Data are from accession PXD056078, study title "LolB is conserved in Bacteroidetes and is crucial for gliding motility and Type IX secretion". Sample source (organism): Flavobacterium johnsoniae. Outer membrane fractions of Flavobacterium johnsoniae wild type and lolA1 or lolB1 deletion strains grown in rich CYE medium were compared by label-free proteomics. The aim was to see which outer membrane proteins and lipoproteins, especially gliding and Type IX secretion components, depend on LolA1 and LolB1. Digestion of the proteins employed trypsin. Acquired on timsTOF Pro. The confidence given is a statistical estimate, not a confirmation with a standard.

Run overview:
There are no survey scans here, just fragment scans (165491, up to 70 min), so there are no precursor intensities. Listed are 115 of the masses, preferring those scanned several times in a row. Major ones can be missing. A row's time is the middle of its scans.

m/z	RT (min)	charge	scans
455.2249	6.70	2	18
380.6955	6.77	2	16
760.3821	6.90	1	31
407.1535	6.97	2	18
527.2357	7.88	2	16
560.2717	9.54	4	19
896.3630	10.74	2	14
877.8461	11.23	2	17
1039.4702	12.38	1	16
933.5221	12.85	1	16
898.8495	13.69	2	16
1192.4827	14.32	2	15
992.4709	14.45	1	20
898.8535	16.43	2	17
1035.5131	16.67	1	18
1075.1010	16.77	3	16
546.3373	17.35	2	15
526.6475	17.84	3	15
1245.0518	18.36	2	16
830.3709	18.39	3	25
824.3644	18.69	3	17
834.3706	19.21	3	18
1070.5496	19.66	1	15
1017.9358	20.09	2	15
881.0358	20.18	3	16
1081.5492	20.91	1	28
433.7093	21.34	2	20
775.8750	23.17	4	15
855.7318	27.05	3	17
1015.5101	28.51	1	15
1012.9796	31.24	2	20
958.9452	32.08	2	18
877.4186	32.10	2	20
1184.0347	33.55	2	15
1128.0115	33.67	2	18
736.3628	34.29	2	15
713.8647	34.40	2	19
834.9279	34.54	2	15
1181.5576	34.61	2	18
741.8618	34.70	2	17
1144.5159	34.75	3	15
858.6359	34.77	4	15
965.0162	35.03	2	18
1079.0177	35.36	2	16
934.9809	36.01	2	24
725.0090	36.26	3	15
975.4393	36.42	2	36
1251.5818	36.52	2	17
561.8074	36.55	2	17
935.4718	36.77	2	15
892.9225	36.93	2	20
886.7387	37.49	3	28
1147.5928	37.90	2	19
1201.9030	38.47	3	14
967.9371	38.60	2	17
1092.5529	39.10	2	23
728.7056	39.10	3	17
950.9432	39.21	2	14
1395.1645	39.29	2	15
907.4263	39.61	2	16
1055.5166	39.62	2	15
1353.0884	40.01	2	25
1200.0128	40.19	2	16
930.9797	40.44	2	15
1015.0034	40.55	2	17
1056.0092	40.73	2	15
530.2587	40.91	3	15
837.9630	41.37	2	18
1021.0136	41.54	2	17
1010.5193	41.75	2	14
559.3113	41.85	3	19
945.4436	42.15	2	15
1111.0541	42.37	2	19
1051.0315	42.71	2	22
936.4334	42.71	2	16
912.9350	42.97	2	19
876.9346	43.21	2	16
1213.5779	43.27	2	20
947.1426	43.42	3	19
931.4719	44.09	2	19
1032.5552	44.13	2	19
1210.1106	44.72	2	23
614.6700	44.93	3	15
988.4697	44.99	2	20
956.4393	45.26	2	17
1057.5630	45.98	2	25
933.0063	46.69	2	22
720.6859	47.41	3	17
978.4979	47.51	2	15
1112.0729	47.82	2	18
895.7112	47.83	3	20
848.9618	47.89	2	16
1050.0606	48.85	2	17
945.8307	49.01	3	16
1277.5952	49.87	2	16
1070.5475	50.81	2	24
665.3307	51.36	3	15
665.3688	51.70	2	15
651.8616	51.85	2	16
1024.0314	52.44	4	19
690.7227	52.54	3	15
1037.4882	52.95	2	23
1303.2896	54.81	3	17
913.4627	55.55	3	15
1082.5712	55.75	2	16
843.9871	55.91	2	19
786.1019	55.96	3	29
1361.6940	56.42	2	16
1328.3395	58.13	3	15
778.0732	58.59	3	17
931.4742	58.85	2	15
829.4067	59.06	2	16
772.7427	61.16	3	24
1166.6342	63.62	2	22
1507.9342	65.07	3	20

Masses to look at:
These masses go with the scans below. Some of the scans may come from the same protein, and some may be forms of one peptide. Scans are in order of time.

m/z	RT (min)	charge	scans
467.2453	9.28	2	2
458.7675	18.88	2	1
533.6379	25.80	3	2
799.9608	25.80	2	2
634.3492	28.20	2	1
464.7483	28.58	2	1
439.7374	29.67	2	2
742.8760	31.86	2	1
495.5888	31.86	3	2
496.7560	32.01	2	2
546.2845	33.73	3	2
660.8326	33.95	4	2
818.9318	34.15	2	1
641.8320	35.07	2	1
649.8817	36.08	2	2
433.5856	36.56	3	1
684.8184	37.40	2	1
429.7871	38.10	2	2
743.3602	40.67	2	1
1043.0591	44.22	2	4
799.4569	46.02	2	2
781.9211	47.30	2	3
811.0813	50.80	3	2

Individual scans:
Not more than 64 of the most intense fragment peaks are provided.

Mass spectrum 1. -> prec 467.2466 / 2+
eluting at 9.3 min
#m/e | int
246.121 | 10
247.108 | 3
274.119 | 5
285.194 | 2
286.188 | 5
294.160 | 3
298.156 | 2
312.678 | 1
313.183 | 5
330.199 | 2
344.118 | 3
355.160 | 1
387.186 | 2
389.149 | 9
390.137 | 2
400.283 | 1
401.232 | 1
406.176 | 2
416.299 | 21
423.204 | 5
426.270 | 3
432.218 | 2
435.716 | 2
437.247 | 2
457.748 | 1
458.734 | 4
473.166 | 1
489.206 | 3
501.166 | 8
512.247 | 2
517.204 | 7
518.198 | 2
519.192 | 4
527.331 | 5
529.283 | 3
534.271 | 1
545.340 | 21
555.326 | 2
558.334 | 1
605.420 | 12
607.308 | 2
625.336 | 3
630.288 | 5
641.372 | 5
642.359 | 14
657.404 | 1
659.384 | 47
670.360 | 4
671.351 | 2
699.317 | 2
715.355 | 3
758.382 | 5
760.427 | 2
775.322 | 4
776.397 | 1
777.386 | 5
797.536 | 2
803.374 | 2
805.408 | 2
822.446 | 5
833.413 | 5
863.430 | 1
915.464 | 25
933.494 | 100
Likeliest peptide: (-17.03)-QYNEIKR, probability 95%
From: DNA mismatch repair protein MutS (mutS, A5FJ63)
Peaks accounted for: 247.108 -> a2 | 286.188 -> y2-NH3 | 330.199 -> y5²⁺ | 389.149 -> b3 | 416.299 -> y3 | 458.734 -> precursor-NH3²⁺ | 501.166 -> b4-NH3 | 518.198 -> b4 | 527.331 -> y4-H2O | 545.340 -> y4 | 641.372 -> y5-H2O | 642.359 -> y5-NH3 | 659.384 -> y5 | 805.408 -> y6-NH3 | 822.446 -> y6

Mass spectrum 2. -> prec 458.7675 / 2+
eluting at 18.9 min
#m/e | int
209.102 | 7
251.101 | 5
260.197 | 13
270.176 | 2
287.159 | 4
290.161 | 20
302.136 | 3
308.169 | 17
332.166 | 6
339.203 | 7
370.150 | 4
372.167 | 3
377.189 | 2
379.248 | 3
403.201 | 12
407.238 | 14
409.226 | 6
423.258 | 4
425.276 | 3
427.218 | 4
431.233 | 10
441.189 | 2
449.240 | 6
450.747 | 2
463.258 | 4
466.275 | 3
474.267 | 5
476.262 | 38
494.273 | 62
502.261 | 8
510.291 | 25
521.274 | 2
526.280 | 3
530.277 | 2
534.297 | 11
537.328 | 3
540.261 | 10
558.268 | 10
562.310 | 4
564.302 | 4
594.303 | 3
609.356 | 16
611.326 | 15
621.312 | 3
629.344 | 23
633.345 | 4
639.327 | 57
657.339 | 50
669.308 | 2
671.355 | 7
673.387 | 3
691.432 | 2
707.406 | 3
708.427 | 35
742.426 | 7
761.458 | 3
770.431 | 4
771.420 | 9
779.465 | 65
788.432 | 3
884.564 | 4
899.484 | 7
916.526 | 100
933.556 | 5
Likeliest peptide: HAVVSYLK, probability 99%
From: DNA mismatch repair protein MutS (mutS, A5FJ63)
Peaks accounted for: 209.102 -> b2 | 251.101 -> SY internal | 260.197 -> y2 | 290.161 -> b3-H2O | 308.169 -> b3 | 407.238 -> b4 | 423.258 -> y3 | 449.240 -> VVSY internal | 466.275 -> a5 | 476.262 -> b5-H2O | 494.273 -> b5 | 510.291 -> y4 | 609.356 -> y5 | 639.327 -> b6-H2O | 657.339 -> b6 | 708.427 -> y6 | 742.426 -> a7 | 761.458 -> y7-H2O | 770.431 -> b7 | 779.465 -> y7 | 916.526 -> precursor

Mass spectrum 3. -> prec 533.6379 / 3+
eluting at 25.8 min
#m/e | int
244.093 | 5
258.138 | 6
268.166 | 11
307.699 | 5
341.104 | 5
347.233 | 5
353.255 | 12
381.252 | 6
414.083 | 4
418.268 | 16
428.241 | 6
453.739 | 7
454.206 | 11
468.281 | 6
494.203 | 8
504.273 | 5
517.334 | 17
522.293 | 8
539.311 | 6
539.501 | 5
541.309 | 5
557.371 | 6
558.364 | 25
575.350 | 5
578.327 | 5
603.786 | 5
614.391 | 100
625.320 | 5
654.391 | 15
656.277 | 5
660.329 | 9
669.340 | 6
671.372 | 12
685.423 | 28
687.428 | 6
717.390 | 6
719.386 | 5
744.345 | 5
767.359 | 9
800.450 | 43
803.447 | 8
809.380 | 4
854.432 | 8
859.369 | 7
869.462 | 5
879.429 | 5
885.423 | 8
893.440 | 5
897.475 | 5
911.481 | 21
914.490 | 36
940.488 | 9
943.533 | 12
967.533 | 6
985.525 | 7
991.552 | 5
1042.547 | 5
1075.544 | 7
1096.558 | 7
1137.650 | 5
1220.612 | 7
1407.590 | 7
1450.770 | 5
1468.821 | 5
Likeliest peptide: IKTTLNQDAPVAISK, probability 99%
From: DNA mismatch repair protein MutS (mutS, A5FJ63)
Peaks accounted for: 244.093 -> QD internal | 268.166 -> APV internal | 307.699 -> y6²⁺ | 347.233 -> y3 | 381.252 -> PVAI internal | 418.268 -> y4 | 468.281 -> PVAIS internal | 517.334 -> y5 | 557.371 -> b5 | 578.327 -> y11²⁺ | 614.391 -> y6 | 654.391 -> b6-NH3 | 685.423 -> y7 | 800.450 -> y8 | 897.475 -> b8-NH3 | 911.481 -> y9-NH3 | 914.490 -> b8 | 967.533 -> b9-H2O | 985.525 -> b9 | 1042.547 -> y10 | 1468.821 -> y14-NH3

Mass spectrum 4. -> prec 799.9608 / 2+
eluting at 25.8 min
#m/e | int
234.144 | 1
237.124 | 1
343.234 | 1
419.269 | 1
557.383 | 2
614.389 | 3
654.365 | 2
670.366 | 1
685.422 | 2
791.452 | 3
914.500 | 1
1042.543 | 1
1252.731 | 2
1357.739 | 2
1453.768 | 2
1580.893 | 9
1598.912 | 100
Same neutral mass as scan 3, in a different charge state and at about the same time. Shared peaks include scan 3's b8, y6, y7 and y10.
Likeliest peptide: IKTTLNQDAPVAISK, probability 90%
From: DNA mismatch repair protein MutS (mutS, A5FJ63)
Peaks accounted for: 234.144 -> y2 | 343.234 -> b3 | 614.389 -> y6 | 670.366 -> y13-H2O²⁺ | 685.422 -> y7 | 791.452 -> precursor-NH3²⁺ | 914.500 -> b8 | 1042.543 -> y10 | 1357.739 -> y13 | 1598.912 -> precursor

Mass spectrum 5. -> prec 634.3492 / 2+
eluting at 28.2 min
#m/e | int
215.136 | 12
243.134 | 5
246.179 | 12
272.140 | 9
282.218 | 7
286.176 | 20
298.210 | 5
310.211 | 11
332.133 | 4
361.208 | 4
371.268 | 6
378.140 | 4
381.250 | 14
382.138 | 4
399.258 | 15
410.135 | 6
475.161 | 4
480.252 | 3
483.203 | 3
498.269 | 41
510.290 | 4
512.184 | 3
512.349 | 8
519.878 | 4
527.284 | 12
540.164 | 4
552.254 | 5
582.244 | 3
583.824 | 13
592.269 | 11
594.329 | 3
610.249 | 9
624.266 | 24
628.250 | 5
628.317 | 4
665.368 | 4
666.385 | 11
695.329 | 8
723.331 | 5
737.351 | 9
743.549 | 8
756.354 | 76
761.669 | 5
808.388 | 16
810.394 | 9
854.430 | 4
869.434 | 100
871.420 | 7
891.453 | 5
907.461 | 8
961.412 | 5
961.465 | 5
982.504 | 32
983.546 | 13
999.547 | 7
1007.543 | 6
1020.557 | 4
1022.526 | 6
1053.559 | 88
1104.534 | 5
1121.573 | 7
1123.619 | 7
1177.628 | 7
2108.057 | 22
Likeliest peptide: TLALE(-18.01)SPQEAVK, probability 35%; TLALES(-18.01)PQEAVK, probability 30%; TLALESPQE(-18.01)AVK, probability 20%
From: DNA mismatch repair protein MutS (mutS, A5FJ63)
Peaks accounted for (best match): 215.136 -> b2 | 246.179 -> y2 | 286.176 -> b3 | 298.210 -> LAL internal | 381.250 -> b4-H2O | 399.258 -> b4 | 510.290 -> b5 | 527.284 -> y10²⁺ | 583.824 -> y11²⁺ | 869.434 -> y8 | 982.504 -> y9 | 1022.526 -> b10 | 1053.559 -> y10 | 1121.573 -> b11

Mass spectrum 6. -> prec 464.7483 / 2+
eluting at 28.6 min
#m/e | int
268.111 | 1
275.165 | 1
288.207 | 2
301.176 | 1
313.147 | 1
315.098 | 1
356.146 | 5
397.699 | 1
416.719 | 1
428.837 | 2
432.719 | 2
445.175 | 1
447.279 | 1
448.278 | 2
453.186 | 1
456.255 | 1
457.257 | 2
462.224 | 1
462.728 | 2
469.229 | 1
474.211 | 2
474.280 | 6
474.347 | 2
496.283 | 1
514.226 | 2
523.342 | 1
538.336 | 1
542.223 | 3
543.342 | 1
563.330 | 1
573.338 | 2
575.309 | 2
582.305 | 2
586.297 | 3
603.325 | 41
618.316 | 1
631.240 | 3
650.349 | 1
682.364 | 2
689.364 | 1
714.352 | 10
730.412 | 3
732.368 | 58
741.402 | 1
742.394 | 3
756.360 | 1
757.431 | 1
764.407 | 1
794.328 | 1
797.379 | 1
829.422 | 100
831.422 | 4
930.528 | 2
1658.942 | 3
Likeliest peptide: VPEEWIR, probability 99%
From: DNA mismatch repair protein MutS (mutS, A5FJ63)
Peaks accounted for: 288.207 -> y2 | 356.146 -> PEE internal | 445.175 -> EEW internal | 457.257 -> y3-NH3 | 474.280 -> y3 | 542.223 -> PEEW internal | 586.297 -> y4-NH3 | 603.325 -> y4 | 714.352 -> y5-H2O | 732.368 -> y5 | 829.422 -> y6

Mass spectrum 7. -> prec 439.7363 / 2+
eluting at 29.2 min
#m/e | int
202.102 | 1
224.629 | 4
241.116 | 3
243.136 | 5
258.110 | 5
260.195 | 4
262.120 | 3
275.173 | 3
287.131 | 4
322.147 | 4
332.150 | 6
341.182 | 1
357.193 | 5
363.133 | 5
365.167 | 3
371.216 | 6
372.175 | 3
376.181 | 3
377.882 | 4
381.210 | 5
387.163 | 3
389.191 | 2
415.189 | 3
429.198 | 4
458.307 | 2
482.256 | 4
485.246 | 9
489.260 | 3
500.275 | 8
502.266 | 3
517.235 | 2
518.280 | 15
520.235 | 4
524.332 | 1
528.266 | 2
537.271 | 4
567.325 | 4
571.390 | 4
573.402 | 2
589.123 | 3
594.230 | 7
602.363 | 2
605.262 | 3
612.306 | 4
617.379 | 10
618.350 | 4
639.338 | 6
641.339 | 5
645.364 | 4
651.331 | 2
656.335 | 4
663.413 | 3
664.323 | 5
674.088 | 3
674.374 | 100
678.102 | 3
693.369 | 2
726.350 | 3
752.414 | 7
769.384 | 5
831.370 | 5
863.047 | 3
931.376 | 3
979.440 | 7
Likeliest peptide: GFGVEELK, probability 35%; another sequence or form, probability 65%
From: DNA mismatch repair protein MutS (mutS, A5FJ63), if the peptide is right
Peaks accounted for: 260.195 -> y2 | 262.120 -> b3 | 372.175 -> EEL internal | 500.275 -> y4-H2O | 518.280 -> y4 | 674.374 -> y6

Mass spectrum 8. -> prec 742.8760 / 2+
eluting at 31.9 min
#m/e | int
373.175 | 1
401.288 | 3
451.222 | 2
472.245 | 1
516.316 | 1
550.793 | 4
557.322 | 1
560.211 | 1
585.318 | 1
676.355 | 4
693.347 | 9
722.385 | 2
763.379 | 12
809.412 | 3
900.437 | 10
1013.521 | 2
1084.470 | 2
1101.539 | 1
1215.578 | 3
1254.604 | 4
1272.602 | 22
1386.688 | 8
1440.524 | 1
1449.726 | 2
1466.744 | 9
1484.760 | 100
Likeliest peptide: VIGDSLHSC(+57.02)DLLR, probability 99%
From: DNA mismatch repair protein MutS (mutS, A5FJ63)
Peaks accounted for: 373.175 -> IGDS internal | 401.288 -> y3 | 472.245 -> b5 | 516.316 -> y4 | 585.318 -> b6 | 693.347 -> y12²⁺ | 722.385 -> b7 | 763.379 -> y6 | 809.412 -> b8 | 900.437 -> y7 | 1013.521 -> y8 | 1084.470 -> b10 | 1215.578 -> y10 | 1254.604 -> y11-H2O | 1272.602 -> y11 | 1484.760 -> precursor

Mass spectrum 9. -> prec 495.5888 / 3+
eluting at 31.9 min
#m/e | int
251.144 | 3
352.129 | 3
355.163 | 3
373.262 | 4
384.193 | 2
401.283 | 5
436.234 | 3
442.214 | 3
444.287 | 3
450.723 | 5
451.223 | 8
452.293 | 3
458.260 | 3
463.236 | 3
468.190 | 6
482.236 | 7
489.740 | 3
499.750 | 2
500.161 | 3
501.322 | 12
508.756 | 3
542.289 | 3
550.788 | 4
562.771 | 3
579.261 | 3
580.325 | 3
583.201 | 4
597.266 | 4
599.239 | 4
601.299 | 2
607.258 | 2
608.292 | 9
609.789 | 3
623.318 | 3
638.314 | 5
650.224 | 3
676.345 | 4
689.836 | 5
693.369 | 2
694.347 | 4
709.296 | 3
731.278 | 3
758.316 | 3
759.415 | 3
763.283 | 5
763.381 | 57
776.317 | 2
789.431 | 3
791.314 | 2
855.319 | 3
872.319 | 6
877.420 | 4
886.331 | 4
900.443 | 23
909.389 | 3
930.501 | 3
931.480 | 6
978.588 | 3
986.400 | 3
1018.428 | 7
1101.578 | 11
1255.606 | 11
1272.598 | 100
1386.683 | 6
The same neutral mass as scan 8, at another charge and at about the same time. Recurring here: scan 8's y3, y6, y7 and y11.
Likeliest peptide: VIGDSLHSC(+57.02)DLLR, probability 99%
From: DNA mismatch repair protein MutS (mutS, A5FJ63)
Peaks accounted for: 401.283 -> y3 | 442.214 -> y7-NH3²⁺ | 450.723 -> y7²⁺ | 550.788 -> y9²⁺ | 608.292 -> y10²⁺ | 676.345 -> y5 | 763.381 -> y6 | 900.443 -> y7 | 1272.598 -> y11

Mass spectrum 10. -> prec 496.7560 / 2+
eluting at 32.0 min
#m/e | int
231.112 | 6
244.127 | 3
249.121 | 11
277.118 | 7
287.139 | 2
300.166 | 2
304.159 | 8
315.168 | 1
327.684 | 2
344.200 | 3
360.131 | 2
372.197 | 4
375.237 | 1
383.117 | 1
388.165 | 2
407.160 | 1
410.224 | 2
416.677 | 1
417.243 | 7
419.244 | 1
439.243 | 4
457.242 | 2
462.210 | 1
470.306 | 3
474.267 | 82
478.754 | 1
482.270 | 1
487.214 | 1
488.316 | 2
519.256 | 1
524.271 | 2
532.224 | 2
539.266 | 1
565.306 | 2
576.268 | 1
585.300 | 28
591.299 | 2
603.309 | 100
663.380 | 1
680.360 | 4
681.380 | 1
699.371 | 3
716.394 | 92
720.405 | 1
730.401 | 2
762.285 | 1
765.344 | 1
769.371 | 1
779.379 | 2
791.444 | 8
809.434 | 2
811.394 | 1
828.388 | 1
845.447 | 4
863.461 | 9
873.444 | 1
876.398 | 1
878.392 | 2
Likeliest peptide: EFLEGIER, probability 99%
From: DNA mismatch repair protein MutS (mutS, A5FJ63)
Peaks accounted for: 249.121 -> a2 | 277.118 -> b2 | 304.159 -> y2 | 417.243 -> y3 | 457.242 -> y4-NH3 | 474.267 -> y4 | 576.268 -> b5 | 585.300 -> y5-H2O | 603.309 -> y5 | 699.371 -> y6-NH3 | 716.394 -> y6 | 845.447 -> y7-H2O | 863.461 -> y7

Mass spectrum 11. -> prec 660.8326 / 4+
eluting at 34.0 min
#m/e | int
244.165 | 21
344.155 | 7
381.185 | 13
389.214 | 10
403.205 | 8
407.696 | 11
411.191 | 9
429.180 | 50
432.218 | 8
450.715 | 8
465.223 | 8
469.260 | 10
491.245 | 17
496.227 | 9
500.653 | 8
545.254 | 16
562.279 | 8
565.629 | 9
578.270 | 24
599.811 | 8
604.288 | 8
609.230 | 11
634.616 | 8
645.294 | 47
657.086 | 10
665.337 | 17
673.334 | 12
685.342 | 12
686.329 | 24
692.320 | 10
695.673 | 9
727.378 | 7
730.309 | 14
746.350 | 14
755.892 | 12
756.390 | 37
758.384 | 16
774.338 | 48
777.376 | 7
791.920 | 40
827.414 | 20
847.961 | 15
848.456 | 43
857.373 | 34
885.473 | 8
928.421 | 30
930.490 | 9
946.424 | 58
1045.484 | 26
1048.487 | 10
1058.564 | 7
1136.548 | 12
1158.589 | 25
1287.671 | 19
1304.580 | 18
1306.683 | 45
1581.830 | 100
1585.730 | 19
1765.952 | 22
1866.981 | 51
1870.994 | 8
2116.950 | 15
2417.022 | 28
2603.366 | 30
Likeliest peptide: RGAGSDTETALAGFPHHSINTYLPK, probability 90%
From: DNA mismatch repair protein MutS (mutS, A5FJ63)
Peaks accounted for: 244.165 -> y2 | 565.629 -> y15³⁺ | 645.294 -> b7 | 727.378 -> y12²⁺ | 755.892 -> y13²⁺ | 774.338 -> b8 | 847.961 -> y15²⁺ | 857.373 -> b9-H2O | 928.421 -> b10-H2O | 946.424 -> b10 | 1306.683 -> y11 | 1581.830 -> y14 | 1765.952 -> y16 | 1866.981 -> y17

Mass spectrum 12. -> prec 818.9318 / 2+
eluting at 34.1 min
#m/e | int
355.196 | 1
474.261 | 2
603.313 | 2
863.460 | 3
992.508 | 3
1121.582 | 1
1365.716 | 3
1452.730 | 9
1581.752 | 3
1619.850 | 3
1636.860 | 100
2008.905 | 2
Relative to scan 10, this peptide measures about 644.35 Da heavier. Recurring here: scan 10's y4, y5 and y7.
Likeliest peptide: AISTSGKEFLEGIER, probability 90%
From: DNA mismatch repair protein MutS (mutS, A5FJ63)
Peaks accounted for: 355.196 -> b4-H2O | 474.261 -> y4 | 603.313 -> y5 | 863.460 -> y7 | 992.508 -> y8 | 1365.716 -> y12 | 1452.730 -> y13 | 1636.860 -> precursor

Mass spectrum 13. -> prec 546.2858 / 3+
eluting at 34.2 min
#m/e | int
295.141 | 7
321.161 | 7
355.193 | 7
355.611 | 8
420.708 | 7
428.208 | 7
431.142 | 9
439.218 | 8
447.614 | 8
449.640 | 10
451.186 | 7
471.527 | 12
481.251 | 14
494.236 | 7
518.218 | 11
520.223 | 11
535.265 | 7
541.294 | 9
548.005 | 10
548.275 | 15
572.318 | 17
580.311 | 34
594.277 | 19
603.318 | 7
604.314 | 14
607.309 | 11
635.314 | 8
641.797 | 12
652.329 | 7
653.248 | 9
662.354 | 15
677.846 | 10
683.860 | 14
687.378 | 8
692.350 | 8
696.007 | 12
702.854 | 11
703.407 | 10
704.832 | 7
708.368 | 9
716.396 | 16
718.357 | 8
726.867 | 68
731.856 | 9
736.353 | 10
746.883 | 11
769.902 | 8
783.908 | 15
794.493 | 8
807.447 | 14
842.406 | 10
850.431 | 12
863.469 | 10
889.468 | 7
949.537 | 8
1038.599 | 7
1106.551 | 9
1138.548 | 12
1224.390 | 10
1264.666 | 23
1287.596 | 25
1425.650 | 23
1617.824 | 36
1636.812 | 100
Compared with scan 10, this peptide measures about 644.34 Da heavier. Shared peaks include scan 10's y5, y6 and y7.
Likeliest peptide: AISTSGKEFLEGIER, probability 90%
From: DNA mismatch repair protein MutS (mutS, A5FJ63)
Peaks accounted for: 355.193 -> b4-H2O | 580.311 -> y10-H2O²⁺ | 603.318 -> y5 | 716.396 -> y6 | 718.357 -> y13-NH3²⁺ | 726.867 -> y13²⁺ | 863.469 -> y7 | 1264.666 -> y11

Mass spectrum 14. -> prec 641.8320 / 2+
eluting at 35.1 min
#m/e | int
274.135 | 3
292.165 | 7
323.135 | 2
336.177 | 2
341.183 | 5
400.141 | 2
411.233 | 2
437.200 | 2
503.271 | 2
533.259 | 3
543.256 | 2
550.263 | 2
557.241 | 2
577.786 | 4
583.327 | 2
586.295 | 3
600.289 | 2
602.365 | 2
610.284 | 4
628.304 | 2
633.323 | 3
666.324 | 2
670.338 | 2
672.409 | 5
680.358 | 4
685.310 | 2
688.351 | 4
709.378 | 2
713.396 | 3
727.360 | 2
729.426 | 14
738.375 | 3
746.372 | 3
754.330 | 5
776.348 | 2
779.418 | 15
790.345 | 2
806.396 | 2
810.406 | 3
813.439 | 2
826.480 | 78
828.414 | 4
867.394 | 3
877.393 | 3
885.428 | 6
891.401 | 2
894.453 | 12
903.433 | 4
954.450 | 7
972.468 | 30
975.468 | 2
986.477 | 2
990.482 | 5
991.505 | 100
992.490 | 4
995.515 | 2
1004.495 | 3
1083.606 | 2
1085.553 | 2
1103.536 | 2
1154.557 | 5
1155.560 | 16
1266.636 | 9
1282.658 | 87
Likeliest peptide: KYPDAC(+57.02)LLFR, probability 90%
From: DNA mismatch repair protein MutS (mutS, A5FJ63)
Peaks accounted for: 292.165 -> b2 | 557.241 -> PDAC(+57.02)L internal | 577.786 -> y9²⁺ | 633.323 -> precursor-NH3²⁺ | 779.418 -> y6 | 894.453 -> y7 | 991.505 -> y8 | 1154.557 -> y9 | 1282.658 -> precursor

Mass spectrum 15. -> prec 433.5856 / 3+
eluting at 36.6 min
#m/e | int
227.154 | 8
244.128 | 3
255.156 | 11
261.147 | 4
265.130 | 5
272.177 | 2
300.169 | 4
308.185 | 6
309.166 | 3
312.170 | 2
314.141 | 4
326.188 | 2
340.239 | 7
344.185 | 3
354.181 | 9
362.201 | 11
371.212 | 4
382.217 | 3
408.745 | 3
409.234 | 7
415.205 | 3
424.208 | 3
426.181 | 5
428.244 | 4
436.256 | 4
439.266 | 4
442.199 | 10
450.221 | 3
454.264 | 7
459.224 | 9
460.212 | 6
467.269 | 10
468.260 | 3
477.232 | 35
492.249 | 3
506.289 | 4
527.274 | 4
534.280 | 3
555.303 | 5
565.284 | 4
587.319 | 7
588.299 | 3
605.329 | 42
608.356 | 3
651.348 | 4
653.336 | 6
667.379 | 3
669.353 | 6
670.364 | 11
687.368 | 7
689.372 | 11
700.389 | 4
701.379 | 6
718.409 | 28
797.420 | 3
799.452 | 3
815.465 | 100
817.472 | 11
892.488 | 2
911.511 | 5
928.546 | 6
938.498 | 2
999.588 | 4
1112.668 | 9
Likeliest peptide: WLALPLKDTNK, probability 99%
From: DNA mismatch repair protein MutS (mutS, A5FJ63)
Peaks accounted for: 244.128 -> y2-NH3 | 272.177 -> a2 | 300.169 -> b2 | 362.201 -> y3 | 371.212 -> b3 | 454.264 -> PLKD internal | 459.224 -> y4-H2O | 460.212 -> y4-NH3 | 477.232 -> y4 | 587.319 -> y5-H2O | 588.299 -> y5-NH3 | 605.329 -> y5 | 669.353 -> PLKDTN internal | 700.389 -> y6-H2O | 701.379 -> y6-NH3 | 718.409 -> y6 | 815.465 -> y7 | 911.511 -> y8-NH3 | 928.546 -> y8 | 999.588 -> y9 | 1112.668 -> y10

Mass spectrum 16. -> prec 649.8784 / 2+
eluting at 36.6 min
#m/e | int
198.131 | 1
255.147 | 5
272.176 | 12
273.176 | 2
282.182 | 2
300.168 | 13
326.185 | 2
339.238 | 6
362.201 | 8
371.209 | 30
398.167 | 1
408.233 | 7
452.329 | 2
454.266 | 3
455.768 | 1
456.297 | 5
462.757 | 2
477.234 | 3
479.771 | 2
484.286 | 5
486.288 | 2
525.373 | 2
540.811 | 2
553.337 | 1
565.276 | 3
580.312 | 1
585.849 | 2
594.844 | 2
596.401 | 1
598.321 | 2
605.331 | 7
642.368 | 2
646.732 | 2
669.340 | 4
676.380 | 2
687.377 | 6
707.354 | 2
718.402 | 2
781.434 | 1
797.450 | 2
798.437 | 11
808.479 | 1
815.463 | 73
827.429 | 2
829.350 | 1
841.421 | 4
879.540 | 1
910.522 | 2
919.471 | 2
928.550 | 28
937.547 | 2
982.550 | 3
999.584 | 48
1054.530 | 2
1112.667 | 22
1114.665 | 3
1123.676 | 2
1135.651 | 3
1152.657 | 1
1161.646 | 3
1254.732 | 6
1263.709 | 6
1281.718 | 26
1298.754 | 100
The same neutral mass as scan 15, at another charge and at about the same time. The peaks in common include that scan's y3, y4, y5, y6, y7, y8, y9 and y10.
Likeliest peptide: WLALPLKDTNK, probability 99%
From: DNA mismatch repair protein MutS (mutS, A5FJ63)
Peaks accounted for: 272.176 -> a2 | 282.182 -> ALP internal | 300.168 -> b2 | 339.238 -> PLK internal | 362.201 -> y3 | 371.209 -> b3 | 408.233 -> y7²⁺ | 454.266 -> PLKD internal | 455.768 -> y8-H2O²⁺ | 456.297 -> a4 | 477.234 -> y4 | 484.286 -> b4 | 605.331 -> y5 | 718.402 -> y6 | 797.450 -> y7-H2O | 798.437 -> y7-NH3 | 815.463 -> y7 | 910.522 -> y8-H2O | 928.550 -> y8 | 937.547 -> b8 | 982.550 -> y9-NH3 | 999.584 -> y9 | 1112.667 -> y10 | 1152.657 -> b10 | 1298.754 -> precursor

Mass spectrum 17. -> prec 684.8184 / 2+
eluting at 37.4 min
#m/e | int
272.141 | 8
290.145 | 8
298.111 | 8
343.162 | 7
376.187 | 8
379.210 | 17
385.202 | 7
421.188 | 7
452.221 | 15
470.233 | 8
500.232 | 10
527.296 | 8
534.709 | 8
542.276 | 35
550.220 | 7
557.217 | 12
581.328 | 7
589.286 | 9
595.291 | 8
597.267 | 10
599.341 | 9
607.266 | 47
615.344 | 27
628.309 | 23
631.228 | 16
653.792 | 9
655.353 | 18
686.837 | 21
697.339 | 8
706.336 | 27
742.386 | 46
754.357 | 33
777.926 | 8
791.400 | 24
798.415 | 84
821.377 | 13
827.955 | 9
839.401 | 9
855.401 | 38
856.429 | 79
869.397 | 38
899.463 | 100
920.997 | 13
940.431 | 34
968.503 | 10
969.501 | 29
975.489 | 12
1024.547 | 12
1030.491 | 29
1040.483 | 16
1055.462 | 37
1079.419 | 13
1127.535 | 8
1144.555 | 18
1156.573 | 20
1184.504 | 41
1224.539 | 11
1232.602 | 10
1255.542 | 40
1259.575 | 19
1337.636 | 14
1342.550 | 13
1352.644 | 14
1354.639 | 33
Likeliest peptide: IAEDAYVWMDR, probability 99%
From: DNA mismatch repair protein MutS (mutS, A5FJ63)
Peaks accounted for: 290.145 -> y2 | 421.188 -> y3 | 500.232 -> b5 | 607.266 -> y4 | 706.336 -> y5 | 869.397 -> y6 | 940.431 -> y7 | 1055.462 -> y8 | 1184.504 -> y9 | 1255.542 -> y10

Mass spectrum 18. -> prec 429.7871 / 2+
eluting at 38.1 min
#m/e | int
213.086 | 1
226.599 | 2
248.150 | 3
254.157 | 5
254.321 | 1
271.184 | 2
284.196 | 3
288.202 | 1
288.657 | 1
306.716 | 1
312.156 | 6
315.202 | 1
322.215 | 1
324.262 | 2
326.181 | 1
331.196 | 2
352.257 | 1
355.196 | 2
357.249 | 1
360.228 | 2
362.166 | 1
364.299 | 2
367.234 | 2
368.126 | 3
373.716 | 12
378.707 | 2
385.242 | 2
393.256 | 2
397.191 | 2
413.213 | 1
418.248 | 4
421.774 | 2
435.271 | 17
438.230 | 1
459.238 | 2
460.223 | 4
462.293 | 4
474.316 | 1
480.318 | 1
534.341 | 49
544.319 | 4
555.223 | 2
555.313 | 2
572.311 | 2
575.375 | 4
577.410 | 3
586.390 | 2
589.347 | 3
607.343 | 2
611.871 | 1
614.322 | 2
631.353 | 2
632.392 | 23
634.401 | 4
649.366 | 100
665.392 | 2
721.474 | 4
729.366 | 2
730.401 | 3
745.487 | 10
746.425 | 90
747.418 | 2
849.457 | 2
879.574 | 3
Likeliest peptide: ILGITLTK, probability 90%
From: DNA mismatch repair protein MutS (mutS, A5FJ63)
Peaks accounted for: 284.196 -> b3 | 462.293 -> y4 | 480.318 -> b5-H2O | 575.375 -> y5 | 632.392 -> y6 | 745.487 -> y7

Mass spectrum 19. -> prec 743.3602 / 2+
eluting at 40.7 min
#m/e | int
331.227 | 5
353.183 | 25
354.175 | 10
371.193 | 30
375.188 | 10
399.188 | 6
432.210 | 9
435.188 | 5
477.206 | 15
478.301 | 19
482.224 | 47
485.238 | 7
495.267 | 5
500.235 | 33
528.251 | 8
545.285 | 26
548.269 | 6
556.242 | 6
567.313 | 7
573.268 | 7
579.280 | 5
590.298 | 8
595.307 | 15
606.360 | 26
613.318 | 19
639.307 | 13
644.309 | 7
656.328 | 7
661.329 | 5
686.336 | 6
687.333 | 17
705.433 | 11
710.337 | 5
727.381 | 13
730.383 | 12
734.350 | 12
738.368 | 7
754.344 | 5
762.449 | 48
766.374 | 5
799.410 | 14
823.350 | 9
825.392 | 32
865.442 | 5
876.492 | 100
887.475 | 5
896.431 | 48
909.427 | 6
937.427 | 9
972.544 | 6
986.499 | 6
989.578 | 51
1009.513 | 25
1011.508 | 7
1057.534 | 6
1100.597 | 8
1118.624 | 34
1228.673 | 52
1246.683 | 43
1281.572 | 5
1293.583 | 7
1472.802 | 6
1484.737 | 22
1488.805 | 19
Likeliest peptide: TNNFLASVC(+57.02)FANK, probability 90%
From: DNA mismatch repair protein MutS (mutS, A5FJ63)
Peaks accounted for: 477.206 -> b4 | 573.268 -> b5-NH3 | 590.298 -> b5 | 644.309 -> b6-NH3 | 661.329 -> b6 | 734.350 -> precursor-H2O²⁺ | 738.368 -> y6 | 825.392 -> y7 | 896.431 -> y8 | 1009.513 -> y9

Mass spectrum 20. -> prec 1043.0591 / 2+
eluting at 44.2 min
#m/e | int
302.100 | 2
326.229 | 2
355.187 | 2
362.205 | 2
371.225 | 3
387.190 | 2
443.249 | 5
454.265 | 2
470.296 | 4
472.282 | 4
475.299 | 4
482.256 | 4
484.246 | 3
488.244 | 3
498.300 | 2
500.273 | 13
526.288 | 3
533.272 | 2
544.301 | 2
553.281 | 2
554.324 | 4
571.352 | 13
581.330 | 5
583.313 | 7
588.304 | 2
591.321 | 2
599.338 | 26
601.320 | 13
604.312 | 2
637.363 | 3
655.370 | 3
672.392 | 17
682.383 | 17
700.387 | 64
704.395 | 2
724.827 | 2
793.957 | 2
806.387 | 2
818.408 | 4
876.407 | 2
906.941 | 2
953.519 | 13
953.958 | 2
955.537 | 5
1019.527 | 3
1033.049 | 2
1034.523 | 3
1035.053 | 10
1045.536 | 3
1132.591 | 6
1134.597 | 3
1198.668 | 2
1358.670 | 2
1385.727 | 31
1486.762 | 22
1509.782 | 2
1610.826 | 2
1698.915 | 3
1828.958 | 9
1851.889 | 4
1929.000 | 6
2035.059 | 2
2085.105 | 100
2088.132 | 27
Likeliest peptide: GVTELVTPGVSLNDEVLQSK, probability 90%
From: DNA mismatch repair protein MutS (mutS, A5FJ63)
Peaks accounted for: 362.205 -> y3 | 387.190 -> b4 | 443.249 -> VTEL internal | 454.265 -> PGVSL internal | 482.256 -> b5-H2O | 500.273 -> b5 | 581.330 -> b6-H2O | 599.338 -> b6 | 672.392 -> a7 | 682.383 -> b7-H2O | 700.387 -> b7 | 953.519 -> b10 | 1045.536 -> y9 | 1132.591 -> y10 | 1385.727 -> y13 | 1486.762 -> y14 | 1610.826 -> b16 | 1698.915 -> y16 | 1929.000 -> y18 | 2085.105 -> precursor

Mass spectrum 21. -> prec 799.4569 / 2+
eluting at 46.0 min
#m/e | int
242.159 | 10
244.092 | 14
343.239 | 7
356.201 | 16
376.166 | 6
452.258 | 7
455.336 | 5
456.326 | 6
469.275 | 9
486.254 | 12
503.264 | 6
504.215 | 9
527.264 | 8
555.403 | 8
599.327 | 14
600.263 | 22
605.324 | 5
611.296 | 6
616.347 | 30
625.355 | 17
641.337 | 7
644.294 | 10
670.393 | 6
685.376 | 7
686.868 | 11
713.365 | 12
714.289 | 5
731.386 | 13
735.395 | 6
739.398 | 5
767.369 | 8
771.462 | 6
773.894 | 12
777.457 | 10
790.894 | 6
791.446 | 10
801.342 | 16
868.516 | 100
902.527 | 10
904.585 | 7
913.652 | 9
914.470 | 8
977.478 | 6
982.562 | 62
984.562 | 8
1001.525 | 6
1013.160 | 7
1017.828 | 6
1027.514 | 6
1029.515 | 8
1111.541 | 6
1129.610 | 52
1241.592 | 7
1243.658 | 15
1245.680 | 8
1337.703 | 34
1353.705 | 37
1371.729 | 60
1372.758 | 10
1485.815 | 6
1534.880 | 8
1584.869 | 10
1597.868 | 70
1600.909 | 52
Likeliest peptide: LLQNFNPSEVLVPK, probability 99%
From: DNA mismatch repair protein MutS (mutS, A5FJ63)
Peaks accounted for: 343.239 -> y3 | 452.258 -> b4-NH3 | 456.326 -> y4 | 469.275 -> b4 | 503.264 -> LQNF internal | 599.327 -> b5-NH3 | 616.347 -> b5 | 625.355 -> PSEVLV internal | 713.365 -> b6-NH3 | 771.462 -> y7 | 868.516 -> y8 | 914.470 -> b8 | 982.562 -> y9 | 1129.610 -> y10 | 1243.658 -> y11 | 1337.703 -> b12-NH3 | 1353.705 -> y12-H2O | 1371.729 -> y12

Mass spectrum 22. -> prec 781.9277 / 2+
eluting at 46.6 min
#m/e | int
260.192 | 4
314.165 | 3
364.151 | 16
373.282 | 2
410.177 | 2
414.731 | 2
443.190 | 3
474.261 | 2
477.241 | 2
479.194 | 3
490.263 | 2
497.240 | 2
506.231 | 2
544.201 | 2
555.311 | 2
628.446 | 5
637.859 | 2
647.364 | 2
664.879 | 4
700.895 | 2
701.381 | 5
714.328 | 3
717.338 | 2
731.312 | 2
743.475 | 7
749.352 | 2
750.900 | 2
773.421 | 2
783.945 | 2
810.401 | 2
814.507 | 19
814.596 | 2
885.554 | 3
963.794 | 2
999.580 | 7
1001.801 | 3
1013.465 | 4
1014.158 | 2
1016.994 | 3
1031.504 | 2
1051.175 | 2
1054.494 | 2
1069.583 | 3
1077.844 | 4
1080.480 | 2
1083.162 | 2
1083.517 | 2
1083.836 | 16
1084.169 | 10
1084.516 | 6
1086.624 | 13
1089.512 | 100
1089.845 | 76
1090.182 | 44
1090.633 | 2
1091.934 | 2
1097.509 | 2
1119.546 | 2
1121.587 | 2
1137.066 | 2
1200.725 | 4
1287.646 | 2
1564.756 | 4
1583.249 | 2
Likeliest peptide: YAELSNAADAIALLK, probability 50%; YAELSNAADAIAILK, probability 50%
From: Ankyrin repeat-containing protein (SAMN05444388_1219, A0A1M5VYJ7)
Peaks accounted for (best match): 260.192 -> y2 | 364.151 -> b3 | 373.282 -> y3 | 477.241 -> b4 | 628.446 -> y6 | 664.879 -> y13²⁺ | 743.475 -> y7 | 749.352 -> b7 | 773.421 -> precursor-NH3²⁺ | 814.507 -> y8 | 885.554 -> y9 | 999.580 -> y10 | 1069.583 -> y11-NH3 | 1086.624 -> y11 | 1119.546 -> b11

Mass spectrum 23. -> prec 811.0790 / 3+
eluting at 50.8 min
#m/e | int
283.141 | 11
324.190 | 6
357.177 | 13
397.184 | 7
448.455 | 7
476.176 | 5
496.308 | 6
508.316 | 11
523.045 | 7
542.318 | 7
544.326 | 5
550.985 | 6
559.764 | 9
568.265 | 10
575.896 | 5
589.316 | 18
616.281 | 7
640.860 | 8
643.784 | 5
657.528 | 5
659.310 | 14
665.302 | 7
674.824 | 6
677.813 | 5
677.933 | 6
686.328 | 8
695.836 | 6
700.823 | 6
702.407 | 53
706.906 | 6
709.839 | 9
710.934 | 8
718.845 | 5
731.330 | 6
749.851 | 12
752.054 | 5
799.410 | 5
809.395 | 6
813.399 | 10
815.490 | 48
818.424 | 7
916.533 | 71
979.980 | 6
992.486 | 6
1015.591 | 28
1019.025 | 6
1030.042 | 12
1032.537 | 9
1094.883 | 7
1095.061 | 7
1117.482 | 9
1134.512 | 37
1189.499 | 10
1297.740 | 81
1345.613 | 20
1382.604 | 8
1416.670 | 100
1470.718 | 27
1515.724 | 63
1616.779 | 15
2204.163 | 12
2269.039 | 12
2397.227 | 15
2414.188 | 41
Likeliest peptide: NLELYHSYNPNAVTLLDVIDK, probability 90%
From: DNA mismatch repair protein MutS (mutS, A5FJ63)
Peaks accounted for: 283.141 -> PNA internal | 357.177 -> b3 | 397.184 -> NPNA internal | 589.316 -> y5 | 616.281 -> b10²⁺ | 640.860 -> y12-NH3²⁺ | 702.407 -> y6 | 749.851 -> b13-NH3²⁺ | 815.490 -> y7 | 916.533 -> y8 | 1015.591 -> y9 | 1117.482 -> b9-NH3 | 1134.512 -> b9 | 1297.740 -> y12 | 1345.613 -> b11 | 1416.670 -> b12 | 1515.724 -> b13 | 1616.779 -> b14 | 2204.163 -> y19

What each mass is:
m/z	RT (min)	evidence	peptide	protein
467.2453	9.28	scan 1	(-17.03)-QYNEIKR	mutS
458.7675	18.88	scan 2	HAVVSYLK	mutS
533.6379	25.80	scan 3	IKTTLNQDAPVAISK	mutS
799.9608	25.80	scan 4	IKTTLNQDAPVAISK	mutS
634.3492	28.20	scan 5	TLALE(-18.01)SPQEAVK (site uncertain)	mutS
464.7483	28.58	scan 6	VPEEWIR	mutS
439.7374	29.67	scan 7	GFGVEELK (only a guess)	mutS, if the peptide is right
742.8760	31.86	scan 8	VIGDSLHSC(+57.02)DLLR	mutS
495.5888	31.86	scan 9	VIGDSLHSC(+57.02)DLLR	mutS
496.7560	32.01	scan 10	EFLEGIER	mutS
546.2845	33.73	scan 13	AISTSGKEFLEGIER	mutS
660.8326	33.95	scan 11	RGAGSDTETALAGFPHHSINTYLPK	mutS
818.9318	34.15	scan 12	AISTSGKEFLEGIER	mutS
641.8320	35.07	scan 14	KYPDAC(+57.02)LLFR	mutS
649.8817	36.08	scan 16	WLALPLKDTNK	mutS
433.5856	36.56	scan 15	WLALPLKDTNK	mutS
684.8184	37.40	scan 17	IAEDAYVWMDR	mutS
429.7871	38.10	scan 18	ILGITLTK	mutS
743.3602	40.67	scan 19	TNNFLASVC(+57.02)FANK	mutS
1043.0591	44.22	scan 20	GVTELVTPGVSLNDEVLQSK	mutS
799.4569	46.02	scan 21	LLQNFNPSEVLVPK	mutS
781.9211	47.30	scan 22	YAELSNAADAIALLK (I or L uncertain)	Ankyrin repeat-containing protein (A0A1M5VYJ7)
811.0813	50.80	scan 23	NLELYHSYNPNAVTLLDVIDK	mutS

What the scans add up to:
- Scans 1, 2, 3, 4, 5, 6, 8, 9, 10, 11, 12, 13, 14, 15, 16, 17, 18, 19, 20, 21 and 23: 17 peptides of DNA mismatch repair protein MutS (mutS, A5FJ63). These scans cover residues 16-32, 50-82, 109-141, 168-181, 262-272, 277-297, 310-320, 325-332, 383-407, 410-424, 441-455 and 488-494 of its 868 residues. Scan 7 may belong here too.